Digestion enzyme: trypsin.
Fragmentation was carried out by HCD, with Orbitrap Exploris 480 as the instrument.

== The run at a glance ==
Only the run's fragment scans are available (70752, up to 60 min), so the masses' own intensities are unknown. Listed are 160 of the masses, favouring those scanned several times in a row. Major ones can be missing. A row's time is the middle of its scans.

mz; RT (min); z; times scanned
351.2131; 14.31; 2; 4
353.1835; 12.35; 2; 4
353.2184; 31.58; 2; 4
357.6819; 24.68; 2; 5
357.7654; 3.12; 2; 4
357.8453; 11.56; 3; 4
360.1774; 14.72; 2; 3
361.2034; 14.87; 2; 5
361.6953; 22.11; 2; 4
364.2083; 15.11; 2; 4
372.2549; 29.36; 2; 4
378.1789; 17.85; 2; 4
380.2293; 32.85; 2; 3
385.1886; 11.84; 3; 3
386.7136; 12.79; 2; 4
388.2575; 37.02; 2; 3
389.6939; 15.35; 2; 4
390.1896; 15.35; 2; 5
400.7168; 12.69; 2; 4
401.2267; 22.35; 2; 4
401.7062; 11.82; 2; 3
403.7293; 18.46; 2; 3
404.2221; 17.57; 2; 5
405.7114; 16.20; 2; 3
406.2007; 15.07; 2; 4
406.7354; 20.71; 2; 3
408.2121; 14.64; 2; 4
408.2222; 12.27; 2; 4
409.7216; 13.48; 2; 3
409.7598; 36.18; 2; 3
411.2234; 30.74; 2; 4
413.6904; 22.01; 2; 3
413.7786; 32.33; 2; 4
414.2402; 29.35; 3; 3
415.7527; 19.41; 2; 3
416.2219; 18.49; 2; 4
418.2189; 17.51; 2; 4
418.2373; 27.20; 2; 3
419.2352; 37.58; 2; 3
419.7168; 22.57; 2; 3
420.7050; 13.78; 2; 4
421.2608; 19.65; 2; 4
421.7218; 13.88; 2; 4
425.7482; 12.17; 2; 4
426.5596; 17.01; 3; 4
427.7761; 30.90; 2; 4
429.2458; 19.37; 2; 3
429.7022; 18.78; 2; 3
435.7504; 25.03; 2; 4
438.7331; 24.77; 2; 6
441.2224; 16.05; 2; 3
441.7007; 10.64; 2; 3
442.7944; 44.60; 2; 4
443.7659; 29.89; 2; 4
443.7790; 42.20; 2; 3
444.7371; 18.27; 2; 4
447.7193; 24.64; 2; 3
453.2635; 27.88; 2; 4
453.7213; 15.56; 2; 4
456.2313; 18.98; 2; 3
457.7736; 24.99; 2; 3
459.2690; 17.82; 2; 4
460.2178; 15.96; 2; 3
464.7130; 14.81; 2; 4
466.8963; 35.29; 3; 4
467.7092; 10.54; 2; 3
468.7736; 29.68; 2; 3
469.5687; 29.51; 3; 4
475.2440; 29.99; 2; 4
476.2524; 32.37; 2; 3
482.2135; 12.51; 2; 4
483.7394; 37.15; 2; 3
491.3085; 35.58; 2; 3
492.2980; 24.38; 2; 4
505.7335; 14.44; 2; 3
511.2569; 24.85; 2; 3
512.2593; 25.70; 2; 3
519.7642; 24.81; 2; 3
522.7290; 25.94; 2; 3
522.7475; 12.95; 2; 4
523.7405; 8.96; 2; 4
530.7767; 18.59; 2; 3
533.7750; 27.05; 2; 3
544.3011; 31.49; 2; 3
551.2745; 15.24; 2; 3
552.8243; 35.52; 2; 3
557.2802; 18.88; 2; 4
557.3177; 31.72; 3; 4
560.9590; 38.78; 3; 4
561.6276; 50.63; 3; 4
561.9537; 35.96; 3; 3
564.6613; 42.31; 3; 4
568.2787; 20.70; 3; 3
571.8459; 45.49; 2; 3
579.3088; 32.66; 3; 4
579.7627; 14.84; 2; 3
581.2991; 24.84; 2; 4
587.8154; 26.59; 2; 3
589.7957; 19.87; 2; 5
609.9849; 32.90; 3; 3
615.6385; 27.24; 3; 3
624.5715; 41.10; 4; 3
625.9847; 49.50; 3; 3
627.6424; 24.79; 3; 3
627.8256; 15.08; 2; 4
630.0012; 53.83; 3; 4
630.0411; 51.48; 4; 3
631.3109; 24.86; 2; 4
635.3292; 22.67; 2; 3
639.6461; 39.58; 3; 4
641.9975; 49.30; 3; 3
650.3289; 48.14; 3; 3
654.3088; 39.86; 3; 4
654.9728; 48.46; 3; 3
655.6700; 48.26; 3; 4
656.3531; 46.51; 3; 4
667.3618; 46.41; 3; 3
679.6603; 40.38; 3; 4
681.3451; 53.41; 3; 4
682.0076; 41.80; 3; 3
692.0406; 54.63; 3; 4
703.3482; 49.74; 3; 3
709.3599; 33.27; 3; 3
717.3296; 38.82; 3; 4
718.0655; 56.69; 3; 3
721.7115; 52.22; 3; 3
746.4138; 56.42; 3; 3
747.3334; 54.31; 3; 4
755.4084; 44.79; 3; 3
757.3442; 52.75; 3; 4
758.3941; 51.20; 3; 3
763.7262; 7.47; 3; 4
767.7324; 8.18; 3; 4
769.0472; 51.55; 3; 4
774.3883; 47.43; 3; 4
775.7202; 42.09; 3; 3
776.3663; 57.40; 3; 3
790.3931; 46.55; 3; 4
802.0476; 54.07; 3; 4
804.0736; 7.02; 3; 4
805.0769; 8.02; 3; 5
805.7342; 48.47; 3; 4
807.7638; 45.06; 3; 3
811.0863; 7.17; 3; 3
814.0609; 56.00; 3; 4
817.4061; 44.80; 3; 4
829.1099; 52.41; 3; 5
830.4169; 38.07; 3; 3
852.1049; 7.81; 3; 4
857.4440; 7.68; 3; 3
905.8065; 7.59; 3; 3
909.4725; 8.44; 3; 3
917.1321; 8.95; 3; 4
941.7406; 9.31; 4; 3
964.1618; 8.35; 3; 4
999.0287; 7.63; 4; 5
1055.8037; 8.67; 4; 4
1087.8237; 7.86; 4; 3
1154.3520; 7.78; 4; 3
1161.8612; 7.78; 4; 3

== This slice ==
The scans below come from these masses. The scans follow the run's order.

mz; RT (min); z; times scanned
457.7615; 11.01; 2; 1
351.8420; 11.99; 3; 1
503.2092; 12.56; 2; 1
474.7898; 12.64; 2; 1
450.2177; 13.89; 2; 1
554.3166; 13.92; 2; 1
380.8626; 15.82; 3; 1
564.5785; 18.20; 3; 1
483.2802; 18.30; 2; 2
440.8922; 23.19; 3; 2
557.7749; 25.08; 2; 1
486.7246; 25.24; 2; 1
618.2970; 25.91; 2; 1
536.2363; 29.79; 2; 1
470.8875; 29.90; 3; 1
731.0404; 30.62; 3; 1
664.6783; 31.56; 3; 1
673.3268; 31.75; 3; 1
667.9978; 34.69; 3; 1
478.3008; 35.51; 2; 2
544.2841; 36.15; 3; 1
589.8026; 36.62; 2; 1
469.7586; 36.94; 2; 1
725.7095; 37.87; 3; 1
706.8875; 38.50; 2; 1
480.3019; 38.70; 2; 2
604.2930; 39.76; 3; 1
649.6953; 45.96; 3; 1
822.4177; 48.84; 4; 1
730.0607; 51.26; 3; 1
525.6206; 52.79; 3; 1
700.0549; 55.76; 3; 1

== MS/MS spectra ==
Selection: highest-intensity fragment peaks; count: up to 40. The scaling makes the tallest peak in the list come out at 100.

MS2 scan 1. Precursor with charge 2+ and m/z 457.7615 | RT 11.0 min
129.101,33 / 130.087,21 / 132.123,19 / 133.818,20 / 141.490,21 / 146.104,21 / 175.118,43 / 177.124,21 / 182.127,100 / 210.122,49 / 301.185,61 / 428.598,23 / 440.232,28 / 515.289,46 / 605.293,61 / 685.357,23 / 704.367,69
Identified fragments: nothing assigned
First choice: unidentified

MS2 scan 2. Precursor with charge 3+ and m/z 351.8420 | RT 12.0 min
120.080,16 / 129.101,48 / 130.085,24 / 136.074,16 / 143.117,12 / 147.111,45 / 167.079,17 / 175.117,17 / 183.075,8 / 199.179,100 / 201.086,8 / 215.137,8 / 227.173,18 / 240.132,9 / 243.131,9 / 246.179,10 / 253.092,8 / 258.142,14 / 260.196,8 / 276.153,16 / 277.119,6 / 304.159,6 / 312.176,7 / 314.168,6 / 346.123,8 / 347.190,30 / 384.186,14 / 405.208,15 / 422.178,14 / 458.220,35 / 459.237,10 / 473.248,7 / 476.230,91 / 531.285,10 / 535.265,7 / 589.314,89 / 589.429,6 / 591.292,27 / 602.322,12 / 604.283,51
Identified fragments: nothing assigned
First choice: unknown

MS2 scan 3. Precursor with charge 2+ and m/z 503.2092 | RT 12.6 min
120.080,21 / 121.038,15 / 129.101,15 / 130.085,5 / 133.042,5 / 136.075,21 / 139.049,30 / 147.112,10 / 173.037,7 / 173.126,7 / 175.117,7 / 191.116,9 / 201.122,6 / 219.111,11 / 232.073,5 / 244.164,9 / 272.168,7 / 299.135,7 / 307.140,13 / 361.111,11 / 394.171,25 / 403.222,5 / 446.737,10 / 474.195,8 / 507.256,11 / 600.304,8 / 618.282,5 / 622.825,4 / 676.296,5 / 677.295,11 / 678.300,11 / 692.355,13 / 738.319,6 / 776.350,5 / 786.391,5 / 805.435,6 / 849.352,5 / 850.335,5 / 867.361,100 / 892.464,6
Identified fragments: nothing assigned
First choice: no reliable match

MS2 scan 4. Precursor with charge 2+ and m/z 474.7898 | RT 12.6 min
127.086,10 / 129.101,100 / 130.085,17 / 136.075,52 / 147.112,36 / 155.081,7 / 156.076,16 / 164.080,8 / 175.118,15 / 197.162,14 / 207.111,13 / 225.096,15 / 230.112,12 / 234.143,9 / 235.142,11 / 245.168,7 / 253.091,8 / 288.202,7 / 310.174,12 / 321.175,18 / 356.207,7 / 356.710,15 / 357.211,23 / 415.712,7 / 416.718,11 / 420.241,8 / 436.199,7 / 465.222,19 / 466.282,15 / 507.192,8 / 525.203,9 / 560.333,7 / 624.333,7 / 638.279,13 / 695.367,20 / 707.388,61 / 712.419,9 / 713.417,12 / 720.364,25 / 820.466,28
Identified fragments: 129.101: y1-H2O+, 130.085: y1-NH3+, 147.112: y1+, 234.143: y2+, 321.175: y3+, 420.241: y4+, 707.388: y7+, 820.466: y8+
First choice: KISTVVSSK (probable, 95%)

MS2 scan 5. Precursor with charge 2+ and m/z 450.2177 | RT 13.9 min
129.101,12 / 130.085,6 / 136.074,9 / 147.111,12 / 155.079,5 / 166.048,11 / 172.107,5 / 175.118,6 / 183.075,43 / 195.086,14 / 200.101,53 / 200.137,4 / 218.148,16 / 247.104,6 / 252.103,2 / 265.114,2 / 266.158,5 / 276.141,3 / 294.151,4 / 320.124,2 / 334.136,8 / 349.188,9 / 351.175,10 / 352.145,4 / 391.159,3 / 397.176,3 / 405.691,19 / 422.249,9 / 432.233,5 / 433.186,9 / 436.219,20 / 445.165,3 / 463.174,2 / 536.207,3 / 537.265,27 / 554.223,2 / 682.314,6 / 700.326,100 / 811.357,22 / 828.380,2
Identified fragments: 129.101: y1-H2O+, 130.085: y1-NH3+, 136.074: Y immonium, 147.111: y1+, 172.107: a2+, 183.075: b2-NH3+, 200.101: b2+, 200.137: y2-H2O+, 218.148: y2+, 247.104: internal YT-H2O, 265.114: internal YT, 320.124: internal TSM, 334.136: internal YTS-H2O, 349.188: y3+, 352.145: internal YTS, 391.159: internal TSMA, 405.691: y7-H2O++, 436.219: y4+, 537.265: y5+, 682.314: y6-H2O+, 700.326: y6+, 811.357: y7-NH3+, 828.380: y7+
First choice: AQYTSMAK (secure, 99%)

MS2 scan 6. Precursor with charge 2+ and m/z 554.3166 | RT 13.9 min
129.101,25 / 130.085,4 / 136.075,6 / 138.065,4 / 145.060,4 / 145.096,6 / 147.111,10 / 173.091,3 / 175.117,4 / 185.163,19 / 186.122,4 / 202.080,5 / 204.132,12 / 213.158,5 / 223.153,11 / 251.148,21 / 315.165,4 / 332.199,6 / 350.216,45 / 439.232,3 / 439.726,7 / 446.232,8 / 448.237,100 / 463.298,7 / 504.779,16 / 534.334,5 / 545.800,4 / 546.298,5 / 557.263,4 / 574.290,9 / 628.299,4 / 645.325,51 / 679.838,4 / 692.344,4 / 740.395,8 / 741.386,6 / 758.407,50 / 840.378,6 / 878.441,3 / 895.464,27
Identified fragments: 129.101: y1-H2O+, 130.085: y1-NH3+, 147.111: y1+, 185.163: a2+, 186.122: y2-H2O+, 204.132: y2+, 213.158: b2+, 223.153: internal LH-CO, 251.148: internal LH, 315.165: y3-NH3+, 350.216: b3+, 439.726: y8-NH3++, 446.232: y4+, 448.237: y8++, 463.298: b4+, 504.779: y9++, 534.334: b5+, 545.800: precursor-NH3++, 546.298: precursor-NH3++ iso1, 557.263: y5-NH3+, 574.290: y5+, 628.299: y6-NH3+, 645.325: y6+, 741.386: y7-NH3+, 758.407: y7+, 878.441: y8-NH3+, 895.464: y8+
First choice: VLHLAQNQGK (secure, 99%)

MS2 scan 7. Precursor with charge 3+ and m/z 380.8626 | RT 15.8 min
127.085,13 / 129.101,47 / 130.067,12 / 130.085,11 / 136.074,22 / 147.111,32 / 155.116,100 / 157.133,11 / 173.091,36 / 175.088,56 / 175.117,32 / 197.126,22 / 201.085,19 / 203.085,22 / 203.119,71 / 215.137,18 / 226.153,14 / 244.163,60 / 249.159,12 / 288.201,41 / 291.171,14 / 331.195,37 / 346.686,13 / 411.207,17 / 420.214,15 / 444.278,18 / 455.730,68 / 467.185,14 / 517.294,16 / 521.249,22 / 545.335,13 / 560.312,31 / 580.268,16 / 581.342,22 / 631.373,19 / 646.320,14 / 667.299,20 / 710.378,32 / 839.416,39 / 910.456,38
Identified fragments: 129.101: y1-H2O+, 130.085: y1-NH3+, 147.111: y1+, 173.091: internal AE-CO, 175.088: internal MA-CO, 201.085: internal AE, 203.085: internal MA, 203.119: a2+, 226.153: y2-H2O+, 244.163: y2+, 291.171: y5++, 331.195: y3+, 346.686: y6-H2O++, 411.207: y7-H2O++, 420.214: y7++, 444.278: y4+, 455.730: y8++, 467.185: internal AEEH, 521.249: y9++, 581.342: y5+, 710.378: y6+, 839.416: y7+, 910.456: y8+
First choice: VMAEEHLSPK (secure, 99%)

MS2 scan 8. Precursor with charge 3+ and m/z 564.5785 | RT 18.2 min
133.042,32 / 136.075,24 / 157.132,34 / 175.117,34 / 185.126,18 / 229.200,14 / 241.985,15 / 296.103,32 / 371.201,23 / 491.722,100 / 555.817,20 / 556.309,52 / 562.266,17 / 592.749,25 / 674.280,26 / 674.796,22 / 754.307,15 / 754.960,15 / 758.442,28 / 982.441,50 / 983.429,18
Identified fragments: 133.042: C(cam) immonium, 136.075: Y immonium, 157.132: a2+, 175.117: y1+, 185.126: b2+, 491.722: y8++, 562.266: y4+, 592.749: y10++, 674.280: y11++, 982.441: y8+
First choice: LAC[Carbamidomethyl]YSDPADHYSHR (probable, 90%)

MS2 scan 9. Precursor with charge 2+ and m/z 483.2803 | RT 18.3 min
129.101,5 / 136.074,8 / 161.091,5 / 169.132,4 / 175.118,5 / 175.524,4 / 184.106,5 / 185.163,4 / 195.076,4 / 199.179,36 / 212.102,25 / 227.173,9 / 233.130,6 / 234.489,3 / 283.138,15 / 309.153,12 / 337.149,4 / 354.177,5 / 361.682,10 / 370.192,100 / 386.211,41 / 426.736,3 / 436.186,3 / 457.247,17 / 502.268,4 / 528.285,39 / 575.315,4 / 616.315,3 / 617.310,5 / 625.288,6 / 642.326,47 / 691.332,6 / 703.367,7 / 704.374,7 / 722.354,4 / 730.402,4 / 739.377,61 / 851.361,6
Identified fragments: 175.118: y1+, 184.106: internal PN-CO, 199.179: a2+, 212.102: internal PN, 227.173: b2+, 283.138: internal PNA, 361.682: y7-NH3++, 370.192: y7++, 386.211: y3+, 426.736: y8++, 457.247: y4+, 528.285: y5+, 642.326: y6+, 722.354: y7-NH3+, 739.377: y7+
First choice: LLPNAAPNR (secure, 99%)

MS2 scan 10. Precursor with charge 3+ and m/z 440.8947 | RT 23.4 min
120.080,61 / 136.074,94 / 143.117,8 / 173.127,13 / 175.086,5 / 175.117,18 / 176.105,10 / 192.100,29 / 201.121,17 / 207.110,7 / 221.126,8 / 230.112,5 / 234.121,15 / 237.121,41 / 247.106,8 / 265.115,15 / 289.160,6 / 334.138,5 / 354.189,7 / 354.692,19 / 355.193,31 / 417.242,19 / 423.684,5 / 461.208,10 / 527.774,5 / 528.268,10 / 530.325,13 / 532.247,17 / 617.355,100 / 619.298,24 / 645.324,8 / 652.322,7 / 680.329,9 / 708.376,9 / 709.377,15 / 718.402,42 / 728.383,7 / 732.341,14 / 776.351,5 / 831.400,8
Identified fragments: 175.117: y1+, 417.242: y3+, 530.325: y4+, 617.355: y5+
First choice: GVIDM[Oxidation]GNSLIER isolated at M+1 (favoured, 75%) / another sequence or form (outside chance, 25%)

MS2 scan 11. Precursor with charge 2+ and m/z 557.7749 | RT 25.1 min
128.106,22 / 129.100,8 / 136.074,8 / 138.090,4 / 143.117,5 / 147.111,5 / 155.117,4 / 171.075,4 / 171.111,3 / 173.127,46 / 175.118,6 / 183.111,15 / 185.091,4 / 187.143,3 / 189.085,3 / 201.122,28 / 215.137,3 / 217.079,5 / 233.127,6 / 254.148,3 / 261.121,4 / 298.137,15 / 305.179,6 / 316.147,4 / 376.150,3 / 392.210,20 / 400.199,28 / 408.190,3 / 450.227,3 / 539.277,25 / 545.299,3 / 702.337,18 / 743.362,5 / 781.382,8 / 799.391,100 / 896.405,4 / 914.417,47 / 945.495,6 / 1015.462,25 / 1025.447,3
Identified fragments: 129.100: y1-H2O+, 136.074: Y immonium, 147.111: y1+, 173.127: a2+, 183.111: b2-H2O+, 189.085: internal TD-CO, 201.122: b2+, 217.079: internal TD, 233.127: internal PY-CO, 261.121: internal PY, 298.137: b3-H2O+, 305.179: y3+, 316.147: b3+, 392.210: y4+, 400.199: y7++, 408.190: internal PYF, 539.277: y5+, 702.337: y6+, 781.382: y7-H2O+, 799.391: y7+, 896.405: y8-H2O+, 914.417: y8+, 1015.462: y9+
First choice: VTDPYFSGTK (secure, 99%)

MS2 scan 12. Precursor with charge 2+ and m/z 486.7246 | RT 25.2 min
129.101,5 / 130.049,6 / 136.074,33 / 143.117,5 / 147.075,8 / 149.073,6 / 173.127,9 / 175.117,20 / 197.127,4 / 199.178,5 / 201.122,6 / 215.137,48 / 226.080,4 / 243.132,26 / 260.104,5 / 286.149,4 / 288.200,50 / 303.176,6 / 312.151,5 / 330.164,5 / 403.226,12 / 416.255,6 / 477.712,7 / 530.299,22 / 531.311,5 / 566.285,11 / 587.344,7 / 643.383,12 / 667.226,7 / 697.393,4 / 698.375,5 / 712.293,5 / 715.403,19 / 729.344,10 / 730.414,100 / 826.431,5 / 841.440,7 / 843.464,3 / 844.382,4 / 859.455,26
Identified fragments: 136.074: Y immonium, 175.117: y1+, 226.080: b2-H2O+, 288.200: y2+, 403.226: y3+, 477.712: precursor-H2O++, 566.285: y4+, 667.226: b5-H2O+, 729.344: y5+, 844.382: y6+
First choice: QDYYDIR (secure, 99%)

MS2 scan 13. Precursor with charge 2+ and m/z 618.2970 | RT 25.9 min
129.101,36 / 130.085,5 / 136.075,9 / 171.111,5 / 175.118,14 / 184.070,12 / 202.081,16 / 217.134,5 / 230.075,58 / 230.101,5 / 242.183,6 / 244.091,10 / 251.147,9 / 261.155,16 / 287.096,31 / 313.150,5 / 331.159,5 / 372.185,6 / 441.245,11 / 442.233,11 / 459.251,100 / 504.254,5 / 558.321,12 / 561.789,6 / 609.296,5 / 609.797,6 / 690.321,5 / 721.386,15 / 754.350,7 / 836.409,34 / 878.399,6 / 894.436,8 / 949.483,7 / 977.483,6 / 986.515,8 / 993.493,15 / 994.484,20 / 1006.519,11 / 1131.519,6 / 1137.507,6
Identified fragments: 129.101: y1-H2O+, 130.085: y1-NH3+, 136.075: Y immonium, 171.111: internal GL, 202.081: a2+, 230.075: b2+, 261.155: y2+, 287.096: b3+, 313.150: internal PTN, 441.245: y4-H2O+, 442.233: y4-NH3+, 459.251: y4+, 558.321: y5+, 609.296: precursor-H2O++, 609.797: precursor-H2O++ iso1, 721.386: y6+, 836.409: y7+, 949.483: y8+, 1006.519: y9+
First choice: NDGLDYVPTNK (secure, 99%)

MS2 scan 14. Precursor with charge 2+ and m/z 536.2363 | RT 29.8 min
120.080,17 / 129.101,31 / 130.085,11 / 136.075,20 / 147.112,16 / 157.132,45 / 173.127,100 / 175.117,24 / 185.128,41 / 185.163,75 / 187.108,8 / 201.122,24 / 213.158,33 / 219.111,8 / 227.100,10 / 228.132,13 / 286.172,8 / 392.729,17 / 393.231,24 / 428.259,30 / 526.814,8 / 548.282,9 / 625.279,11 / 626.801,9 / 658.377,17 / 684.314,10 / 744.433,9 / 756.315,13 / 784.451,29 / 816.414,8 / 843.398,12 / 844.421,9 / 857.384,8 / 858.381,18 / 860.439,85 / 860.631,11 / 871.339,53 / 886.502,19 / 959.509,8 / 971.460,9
Identified fragments: 120.080: F immonium, 129.101: y1-H2O+, 130.085: y1-NH3+, 147.112: y1+, 173.127: a2+, 201.122: b2+, 625.279: y5+, 756.315: y6+, 871.339: y7+
First choice: TVDMSDFEK (secure, 98%)

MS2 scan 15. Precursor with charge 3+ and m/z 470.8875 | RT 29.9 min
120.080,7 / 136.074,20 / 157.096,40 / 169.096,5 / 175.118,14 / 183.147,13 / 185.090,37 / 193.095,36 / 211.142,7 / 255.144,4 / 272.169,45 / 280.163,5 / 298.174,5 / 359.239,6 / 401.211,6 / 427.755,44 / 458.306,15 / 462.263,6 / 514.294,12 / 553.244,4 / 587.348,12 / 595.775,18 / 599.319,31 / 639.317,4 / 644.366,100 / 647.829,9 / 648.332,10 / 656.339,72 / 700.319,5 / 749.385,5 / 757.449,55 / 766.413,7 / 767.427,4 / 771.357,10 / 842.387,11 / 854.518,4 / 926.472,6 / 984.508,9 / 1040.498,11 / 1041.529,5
Identified fragments: 120.080: F immonium, 136.074: Y immonium, 175.118: y1+, 193.095: a2+, 553.244: y4+, 595.775: y11++, 700.319: y5+, 771.357: y6+, 842.387: y7+
First choice: GYGGPHAAFFAC[Carbamidomethyl]R (favoured, 75%) / another sequence or form (outside chance, 25%)

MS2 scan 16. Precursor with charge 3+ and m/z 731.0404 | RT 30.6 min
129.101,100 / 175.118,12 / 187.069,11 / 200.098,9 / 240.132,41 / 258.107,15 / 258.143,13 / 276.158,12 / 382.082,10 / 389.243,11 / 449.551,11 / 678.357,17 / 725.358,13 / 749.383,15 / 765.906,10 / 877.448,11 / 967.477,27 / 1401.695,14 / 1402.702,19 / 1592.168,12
Identified fragments: 129.101: y1-H2O+, 187.069: internal GE, 240.132: b2-H2O+, 258.107: internal GEA, 258.143: b2+, 276.158: y2+, 389.243: y3+, 678.357: y6+, 725.358: precursor-NH3+++, 749.383: y7+, 877.448: y8+, 967.477: y18++, 1401.695: y13+, 1402.702: y13+ iso1
First choice: EKGEAFKPLNEAQAM[Oxidation]AALEK (probable, 90%)

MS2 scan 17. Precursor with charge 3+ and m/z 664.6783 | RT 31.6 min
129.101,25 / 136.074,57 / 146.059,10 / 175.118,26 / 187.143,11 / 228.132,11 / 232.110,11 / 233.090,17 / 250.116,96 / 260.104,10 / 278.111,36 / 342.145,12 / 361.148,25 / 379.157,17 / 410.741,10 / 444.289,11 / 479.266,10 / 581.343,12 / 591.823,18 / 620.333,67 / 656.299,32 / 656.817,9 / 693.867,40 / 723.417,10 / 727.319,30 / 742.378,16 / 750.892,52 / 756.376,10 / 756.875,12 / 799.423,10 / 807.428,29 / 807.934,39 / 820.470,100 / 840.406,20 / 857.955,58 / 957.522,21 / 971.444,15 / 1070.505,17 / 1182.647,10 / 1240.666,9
Identified fragments: 136.074: Y immonium, 175.118: y1+, 228.132: internal LN, 250.116: a2+, 278.111: b2+, 361.148: b3-H2O+, 379.157: b3+, 410.741: y8++, 444.289: y4+, 479.266: y9++, 581.343: y5+, 591.823: y11++, 620.333: y12++, 693.867: y13++, 723.417: y7+, 742.378: y14-NH3++, 750.892: y14++, 807.428: y15++, 807.934: y15++ iso1, 820.470: y8+, 857.955: y16++, 957.522: y9+, 1182.647: y11+
First choice: NYTLNFGPQHPAAHGVLR (secure, 99%)
Likely interfering peptide: QMVMIGYSDSAK [z=2] - 260.104: b2+, 727.319: y7+, 840.406: y8+, 971.444: y9+, 1070.505: y10+

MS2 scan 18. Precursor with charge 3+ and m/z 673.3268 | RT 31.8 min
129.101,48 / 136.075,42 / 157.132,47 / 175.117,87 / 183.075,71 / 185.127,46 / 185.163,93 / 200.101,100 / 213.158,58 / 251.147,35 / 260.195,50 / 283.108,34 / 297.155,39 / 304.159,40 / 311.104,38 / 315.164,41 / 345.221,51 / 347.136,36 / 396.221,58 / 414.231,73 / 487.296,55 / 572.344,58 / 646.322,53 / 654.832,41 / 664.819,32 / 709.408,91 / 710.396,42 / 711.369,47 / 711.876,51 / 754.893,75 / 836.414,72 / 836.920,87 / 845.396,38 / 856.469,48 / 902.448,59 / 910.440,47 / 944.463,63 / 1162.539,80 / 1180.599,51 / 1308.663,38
Identified fragments: 136.075: Y immonium, 157.132: internal IA-CO, 175.117: y1+, 183.075: b2-NH3+, 185.127: internal IA, 200.101: b2+, 251.147: internal IH, 283.108: internal M[Oxidation]Y-CO, 311.104: internal M[Oxidation]Y, 345.221: y3+, 347.136: b3+, 572.344: y5+, 646.322: y11-NH3++, 654.832: y11++, 709.408: y6+, 711.369: y12++, 711.876: y12++ iso1, 754.893: y13++, 836.414: y14++, 836.920: y14++ iso1, 1180.599: y10+, 1308.663: y11+
First choice: AQM[Oxidation]YSLQDENIHNIAVR (probable, 90%)

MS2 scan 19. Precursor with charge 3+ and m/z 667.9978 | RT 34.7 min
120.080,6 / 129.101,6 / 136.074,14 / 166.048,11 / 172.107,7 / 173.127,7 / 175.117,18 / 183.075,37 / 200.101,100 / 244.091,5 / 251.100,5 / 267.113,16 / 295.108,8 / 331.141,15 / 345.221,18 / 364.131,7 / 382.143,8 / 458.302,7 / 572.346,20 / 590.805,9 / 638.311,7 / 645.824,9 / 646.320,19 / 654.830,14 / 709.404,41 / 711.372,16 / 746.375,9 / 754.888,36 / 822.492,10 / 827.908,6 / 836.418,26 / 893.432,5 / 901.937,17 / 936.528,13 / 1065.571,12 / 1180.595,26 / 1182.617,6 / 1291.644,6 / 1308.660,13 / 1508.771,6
Relative to scan 18, this peptide measures about 15.99 Da lighter. Shared peaks include that scan's y5+, y6+, y10+, y11+, y11++, y12++, y13++ and y14++. Moved by the same mass: scan 18's b3+ to 331.141.
Identified fragments: 136.074: Y immonium, 172.107: a2+, 175.117: y1+, 183.075: b2-NH3+, 200.101: b2+, 244.091: internal QD, 251.100: internal YS, 267.113: internal MY-CO, 295.108: internal MY, 331.141: b3+, 345.221: y3+, 458.302: y4+, 572.346: y5+, 590.805: y10++, 645.824: y11-H2O++, 646.320: y11-NH3++, 654.830: y11++, 709.404: y6+, 711.372: y12++, 746.375: y13-NH3++, 754.888: y13++, 822.492: y7+, 827.908: y14-NH3++, 836.418: y14++, 893.432: y15-NH3++, 901.937: y15++, 936.528: y8+, 1065.571: y9+, 1180.595: y10+, 1308.660: y11+, 1508.771: y13+
First choice: AQMYSLQDENIHNIAVR (secure, 99%)

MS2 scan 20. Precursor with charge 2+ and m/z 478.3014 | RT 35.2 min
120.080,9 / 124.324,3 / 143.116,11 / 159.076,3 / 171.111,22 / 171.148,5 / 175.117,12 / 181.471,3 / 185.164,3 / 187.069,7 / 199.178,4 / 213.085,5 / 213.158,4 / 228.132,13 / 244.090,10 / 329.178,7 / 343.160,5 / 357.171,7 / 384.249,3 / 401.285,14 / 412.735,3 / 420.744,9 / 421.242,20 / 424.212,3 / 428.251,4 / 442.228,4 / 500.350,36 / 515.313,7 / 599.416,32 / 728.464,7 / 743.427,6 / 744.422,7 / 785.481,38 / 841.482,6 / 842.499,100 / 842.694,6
Identified fragments: 143.116: a2+, 159.076: internal GE-CO, 171.111: b2+, 175.117: y1+, 185.164: internal VL-CO, 187.069: internal GE, 213.158: internal VL, 228.132: b3+, 244.090: internal GGE, 329.178: a4+, 343.160: internal GGEV, 357.171: b4+, 401.285: y3+, 500.350: y4+, 599.416: y5+, 728.464: y6+, 785.481: y7+, 842.499: y8+
First choice: LGGEVVLLR (secure, 99%)

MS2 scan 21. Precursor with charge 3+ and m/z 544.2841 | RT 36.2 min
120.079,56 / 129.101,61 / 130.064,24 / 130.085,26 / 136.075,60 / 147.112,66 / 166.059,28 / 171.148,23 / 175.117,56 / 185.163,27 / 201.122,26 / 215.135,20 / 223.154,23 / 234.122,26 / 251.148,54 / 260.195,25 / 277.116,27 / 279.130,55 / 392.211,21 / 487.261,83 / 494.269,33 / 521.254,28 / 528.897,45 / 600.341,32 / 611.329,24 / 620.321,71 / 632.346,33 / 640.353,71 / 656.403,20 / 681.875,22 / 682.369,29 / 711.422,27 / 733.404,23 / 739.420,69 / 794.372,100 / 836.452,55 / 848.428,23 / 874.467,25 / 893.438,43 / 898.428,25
Identified fragments: 120.079: F immonium, 129.101: y1-H2O+, 130.085: y1-NH3+, 147.112: y1+, 201.122: y2-NH3+, 392.211: y4+, 521.254: y5+, 611.329: b6+, 620.321: y6+, 682.369: b7+, 733.404: y7+, 848.428: y8+, 898.428: b9+
First choice: FHGVGLATDIVESSAK (secure, 99%)

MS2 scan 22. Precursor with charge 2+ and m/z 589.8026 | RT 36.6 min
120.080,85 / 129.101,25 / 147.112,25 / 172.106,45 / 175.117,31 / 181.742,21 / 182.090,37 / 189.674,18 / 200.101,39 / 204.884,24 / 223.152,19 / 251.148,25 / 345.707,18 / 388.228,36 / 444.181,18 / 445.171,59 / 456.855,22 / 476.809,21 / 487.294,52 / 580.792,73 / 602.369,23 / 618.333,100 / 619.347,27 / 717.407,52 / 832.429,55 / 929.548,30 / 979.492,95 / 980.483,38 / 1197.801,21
Identified fragments: 120.080: F immonium, 172.106: a2+, 175.117: y1+, 182.090: b2-H2O+, 200.101: b2+, 388.228: y4+, 444.181: b4-H2O+, 445.171: b4-NH3+, 487.294: y5+, 580.792: precursor-H2O++, 618.333: y6+, 717.407: y7+, 832.429: y8+, 979.492: y9+
First choice: QAFDVMVAAAR (secure, 99%)

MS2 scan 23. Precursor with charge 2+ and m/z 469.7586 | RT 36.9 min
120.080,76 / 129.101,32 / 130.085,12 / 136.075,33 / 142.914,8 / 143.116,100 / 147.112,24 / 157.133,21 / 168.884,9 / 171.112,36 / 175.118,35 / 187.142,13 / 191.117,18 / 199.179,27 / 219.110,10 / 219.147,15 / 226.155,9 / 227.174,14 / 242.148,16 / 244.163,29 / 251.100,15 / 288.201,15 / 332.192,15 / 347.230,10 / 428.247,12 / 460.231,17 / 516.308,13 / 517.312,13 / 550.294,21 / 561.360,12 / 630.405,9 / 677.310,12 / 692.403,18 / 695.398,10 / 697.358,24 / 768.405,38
Identified fragments: 120.080: F immonium, 129.101: y1-H2O+, 130.085: y1-NH3+, 143.116: a2+, 147.112: y1+, 171.112: b2+, 191.117: internal AF-CO, 219.110: internal AF, 242.148: b3+, 332.192: y3+, 550.294: y5+, 697.358: y6+, 768.405: y7+
First choice: GIAFAFNAK (probable, 85%) / another sequence or form (outside chance, 15%)

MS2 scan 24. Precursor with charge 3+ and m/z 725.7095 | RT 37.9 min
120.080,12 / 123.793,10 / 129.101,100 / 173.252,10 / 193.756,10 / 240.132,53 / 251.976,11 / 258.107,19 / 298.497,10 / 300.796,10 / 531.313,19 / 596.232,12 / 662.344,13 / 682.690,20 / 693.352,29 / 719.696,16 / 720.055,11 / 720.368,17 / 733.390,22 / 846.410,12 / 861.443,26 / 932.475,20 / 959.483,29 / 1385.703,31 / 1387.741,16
Against scan 16, the neutral mass is about 15.99 Da lighter. Shifted by that mass, divided by the ion's charge: that scan's y7+ to 733.390, y8+ to 861.443, y13+ to 1385.703, y18++ to 959.483.
Identified fragments: 120.080: F immonium, 129.101: y1-H2O+, 240.132: b2-H2O+, 258.107: internal GEA, 531.313: y5+, 662.344: y6+, 682.690: y19+++, 693.352: y13++, 719.696: precursor-H2O+++, 733.390: y7+, 861.443: y8+, 932.475: y9+, 959.483: y18++, 1385.703: y13+
First choice: EKGEAFKPLNEAQAMAALEK (probable, 90%)

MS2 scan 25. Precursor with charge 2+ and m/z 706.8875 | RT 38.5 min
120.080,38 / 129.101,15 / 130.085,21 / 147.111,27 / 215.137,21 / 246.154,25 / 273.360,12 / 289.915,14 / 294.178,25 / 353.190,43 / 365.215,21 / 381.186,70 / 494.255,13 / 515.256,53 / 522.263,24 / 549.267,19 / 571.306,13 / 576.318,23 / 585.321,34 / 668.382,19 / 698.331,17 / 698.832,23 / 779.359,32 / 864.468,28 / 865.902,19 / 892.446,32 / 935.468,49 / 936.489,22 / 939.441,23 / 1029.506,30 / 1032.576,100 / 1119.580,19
Identified fragments: 120.080: F immonium, 129.101: y1-H2O+, 130.085: y1-NH3+, 147.111: y1+, 294.178: y2+, 353.190: a4+, 365.215: y3+, 381.186: b4+, 549.267: b6+, 585.321: y11++, 935.468: b10+, 1032.576: y10+, 1119.580: b12+
First choice: SGVHPAPAFAIAFK (secure, 99%)
Likely interfering peptide: DGLVHISMLSDAR [z=2] - 246.154: y2+, 522.263: b5+, 779.359: y7+, 892.446: y8+, 1029.506: y9+

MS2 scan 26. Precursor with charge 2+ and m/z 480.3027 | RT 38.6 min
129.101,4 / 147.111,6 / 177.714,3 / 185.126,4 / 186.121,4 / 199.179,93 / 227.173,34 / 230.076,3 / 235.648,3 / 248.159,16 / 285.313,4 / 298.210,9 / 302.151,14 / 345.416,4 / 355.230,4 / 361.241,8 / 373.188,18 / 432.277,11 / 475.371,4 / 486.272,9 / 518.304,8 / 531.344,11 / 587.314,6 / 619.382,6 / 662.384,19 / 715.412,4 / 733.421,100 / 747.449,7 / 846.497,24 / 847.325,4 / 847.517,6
Identified fragments: 129.101: y1-H2O+, 147.111: y1+, 185.126: internal LA, 199.179: a2+, 227.173: b2+, 248.159: y2+, 298.210: b3+, 302.151: internal AMV, 361.241: y3+, 373.188: internal AMVA, 432.277: y4+, 531.344: y5+, 662.384: y6+, 715.412: y7-H2O+, 733.421: y7+, 846.497: y8+
First choice: ILAMVALTK (secure, 99%)

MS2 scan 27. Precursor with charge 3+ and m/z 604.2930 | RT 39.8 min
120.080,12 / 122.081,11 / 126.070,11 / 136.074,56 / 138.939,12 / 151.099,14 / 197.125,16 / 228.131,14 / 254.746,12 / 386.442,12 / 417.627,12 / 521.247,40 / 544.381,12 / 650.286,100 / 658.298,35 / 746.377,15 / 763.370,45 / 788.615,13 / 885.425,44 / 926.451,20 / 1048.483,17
Identified fragments: 136.074: Y immonium, 521.247: y4+, 650.286: y5+, 763.370: y6+, 885.425: b8+, 1048.483: b9+
First choice: KNGDLELDYIESVC[Carbamidomethyl]R (probable, 90%)

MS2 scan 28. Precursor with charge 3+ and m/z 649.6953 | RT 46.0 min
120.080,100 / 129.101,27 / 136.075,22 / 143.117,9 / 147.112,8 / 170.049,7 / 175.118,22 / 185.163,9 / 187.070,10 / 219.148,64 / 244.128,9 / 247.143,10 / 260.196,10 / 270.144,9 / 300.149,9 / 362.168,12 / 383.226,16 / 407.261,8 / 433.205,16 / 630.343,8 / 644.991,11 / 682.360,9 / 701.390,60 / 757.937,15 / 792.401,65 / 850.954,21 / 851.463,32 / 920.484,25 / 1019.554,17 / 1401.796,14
Identified fragments: 120.080: F immonium, 175.118: y1+, 187.070: internal DA, 219.148: a2+, 247.143: b2+, 270.144: internal PTA, 362.168: b3+, 383.226: internal ALPT, 433.205: b4+, 701.390: y14++, 757.937: y15++, 792.401: y8+, 850.954: y17++, 851.463: b17++, 920.484: y9+, 1019.554: y10+, 1401.796: y14+
First choice: FVDALPTALVKPFSGSAAR (secure, 99%)

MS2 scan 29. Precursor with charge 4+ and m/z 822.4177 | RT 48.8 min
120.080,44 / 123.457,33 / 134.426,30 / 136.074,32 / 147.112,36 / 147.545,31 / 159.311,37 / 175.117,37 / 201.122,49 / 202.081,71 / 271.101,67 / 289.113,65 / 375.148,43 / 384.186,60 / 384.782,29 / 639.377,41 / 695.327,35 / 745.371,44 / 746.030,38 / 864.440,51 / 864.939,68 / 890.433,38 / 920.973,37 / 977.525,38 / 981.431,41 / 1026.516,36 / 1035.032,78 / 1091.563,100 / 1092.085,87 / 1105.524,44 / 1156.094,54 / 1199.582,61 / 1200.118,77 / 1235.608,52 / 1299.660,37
Identified fragments: 120.080: F immonium, 147.112: y1+, 201.122: internal SL, 202.081: b2+, 271.101: b3-H2O+, 289.113: b3+, 375.148: internal SSEA, 384.186: b4-H2O+, 639.377: y5+, 864.440: y14++, 864.939: y14++ iso1, 920.973: y15++, 977.525: y16++, 1026.516: y17-NH3++, 1035.032: y17++, 1091.563: y18++, 1156.094: y19++, 1299.660: y22++
First choice: SNSLLSSEASELDLLNERPFTQTDHEILK (probable, 90%)

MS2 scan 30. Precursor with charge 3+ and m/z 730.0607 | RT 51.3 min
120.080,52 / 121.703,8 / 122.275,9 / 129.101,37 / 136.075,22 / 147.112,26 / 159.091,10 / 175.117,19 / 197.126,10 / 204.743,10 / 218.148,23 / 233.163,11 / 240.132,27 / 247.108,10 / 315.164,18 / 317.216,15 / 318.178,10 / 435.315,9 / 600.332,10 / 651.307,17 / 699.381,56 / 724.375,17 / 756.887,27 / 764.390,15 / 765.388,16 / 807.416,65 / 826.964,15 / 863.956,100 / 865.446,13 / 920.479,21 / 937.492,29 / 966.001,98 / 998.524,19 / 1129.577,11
Identified fragments: 120.080: F immonium, 129.101: y1-H2O+, 147.112: y1+, 218.148: y2+, 240.132: b3-H2O+, 315.164: b4+, 317.216: y3+, 318.178: internal LGF, 699.381: y12++, 724.375: precursor-NH3+++, 756.887: y13++, 807.416: y14++, 863.956: y15++, 937.492: y16++, 966.001: y17++
First choice: GSLGFLTDIRPDELEVEVAK (probable, 90%)

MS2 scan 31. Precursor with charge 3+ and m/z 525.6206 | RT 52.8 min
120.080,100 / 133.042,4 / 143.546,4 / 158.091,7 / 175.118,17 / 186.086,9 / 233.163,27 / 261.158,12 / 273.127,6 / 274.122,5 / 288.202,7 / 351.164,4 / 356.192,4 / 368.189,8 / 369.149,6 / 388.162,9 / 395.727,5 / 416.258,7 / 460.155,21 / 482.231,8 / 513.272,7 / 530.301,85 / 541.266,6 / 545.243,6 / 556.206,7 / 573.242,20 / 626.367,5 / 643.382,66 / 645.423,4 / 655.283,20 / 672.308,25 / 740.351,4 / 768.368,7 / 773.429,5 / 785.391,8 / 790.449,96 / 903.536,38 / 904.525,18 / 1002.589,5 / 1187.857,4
Identified fragments: 120.080: F immonium, 133.042: C(cam) immonium, 158.091: a2+, 175.118: y1+, 186.086: b2+, 233.163: internal IF-CO, 261.158: internal IF, 274.122: internal C[Carbamidomethyl]L, 288.202: y2+, 356.192: internal INQ, 388.162: internal NC[Carbamidomethyl]L, 395.727: y6++, 416.258: y3+, 460.155: b4+, 513.272: y4-NH3+, 530.301: y4+, 545.243: a5+, 573.242: b5+, 643.382: y5+, 655.283: b6-NH3+, 672.308: b6+, 768.368: b7-NH3+, 773.429: y6-NH3+, 785.391: b7+, 790.449: y6+, 903.536: y7+, 1002.589: y8+
First choice: NANC[Carbamidomethyl]LVIFINQIR (secure, 99%)

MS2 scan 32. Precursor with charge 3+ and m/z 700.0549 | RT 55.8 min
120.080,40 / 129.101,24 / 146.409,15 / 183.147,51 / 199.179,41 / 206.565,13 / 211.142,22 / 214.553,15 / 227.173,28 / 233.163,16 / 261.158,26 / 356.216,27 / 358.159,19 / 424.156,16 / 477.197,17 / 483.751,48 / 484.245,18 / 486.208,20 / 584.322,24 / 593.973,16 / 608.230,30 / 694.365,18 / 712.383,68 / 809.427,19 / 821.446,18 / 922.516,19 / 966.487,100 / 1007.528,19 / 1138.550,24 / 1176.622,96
Identified fragments: 129.101: y1-H2O+, 183.147: internal PL-CO, 199.179: a2+, 211.142: internal PL, 227.173: b2+, 356.216: b3+, 358.159: internal ELD, 477.197: internal PSYE, 483.751: y8++, 584.322: b5+, 608.230: internal PSYEM, 694.365: b6-H2O+, 712.383: b6+, 809.427: b7+, 922.516: b8+, 966.487: y8+, 1176.622: y10+
First choice: LIELDQPLPLPSYEMVLK (probable, 90%)

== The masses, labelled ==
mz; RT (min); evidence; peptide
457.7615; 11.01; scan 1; unknown
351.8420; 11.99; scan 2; unknown
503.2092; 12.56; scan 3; unknown
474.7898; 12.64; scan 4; KISTVVSSK
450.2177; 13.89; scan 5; AQYTSMAK
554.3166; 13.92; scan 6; VLHLAQNQGK
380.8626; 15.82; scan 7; VMAEEHLSPK
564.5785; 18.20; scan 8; LAC[Carbamidomethyl]YSDPADHYSHR
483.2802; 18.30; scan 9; LLPNAAPNR
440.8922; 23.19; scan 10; GVIDM[Oxidation]GNSLIER isolated at M+1 (uncertain)
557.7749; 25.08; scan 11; VTDPYFSGTK
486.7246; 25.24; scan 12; QDYYDIR
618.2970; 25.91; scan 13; NDGLDYVPTNK
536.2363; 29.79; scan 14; TVDMSDFEK
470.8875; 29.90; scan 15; GYGGPHAAFFAC[Carbamidomethyl]R (uncertain)
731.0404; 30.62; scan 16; EKGEAFKPLNEAQAM[Oxidation]AALEK
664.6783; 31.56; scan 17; NYTLNFGPQHPAAHGVLR
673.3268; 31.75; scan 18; AQM[Oxidation]YSLQDENIHNIAVR
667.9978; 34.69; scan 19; AQMYSLQDENIHNIAVR
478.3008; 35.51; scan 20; LGGEVVLLR
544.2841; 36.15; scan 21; FHGVGLATDIVESSAK
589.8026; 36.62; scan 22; QAFDVMVAAAR
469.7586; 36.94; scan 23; GIAFAFNAK
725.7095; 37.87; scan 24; EKGEAFKPLNEAQAMAALEK
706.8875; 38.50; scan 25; SGVHPAPAFAIAFK
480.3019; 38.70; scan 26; ILAMVALTK
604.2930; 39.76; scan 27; KNGDLELDYIESVC[Carbamidomethyl]R
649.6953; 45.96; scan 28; FVDALPTALVKPFSGSAAR
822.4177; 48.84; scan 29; SNSLLSSEASELDLLNERPFTQTDHEILK
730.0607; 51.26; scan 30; GSLGFLTDIRPDELEVEVAK
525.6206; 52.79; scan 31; NANC[Carbamidomethyl]LVIFINQIR
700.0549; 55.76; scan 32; LIELDQPLPLPSYEMVLK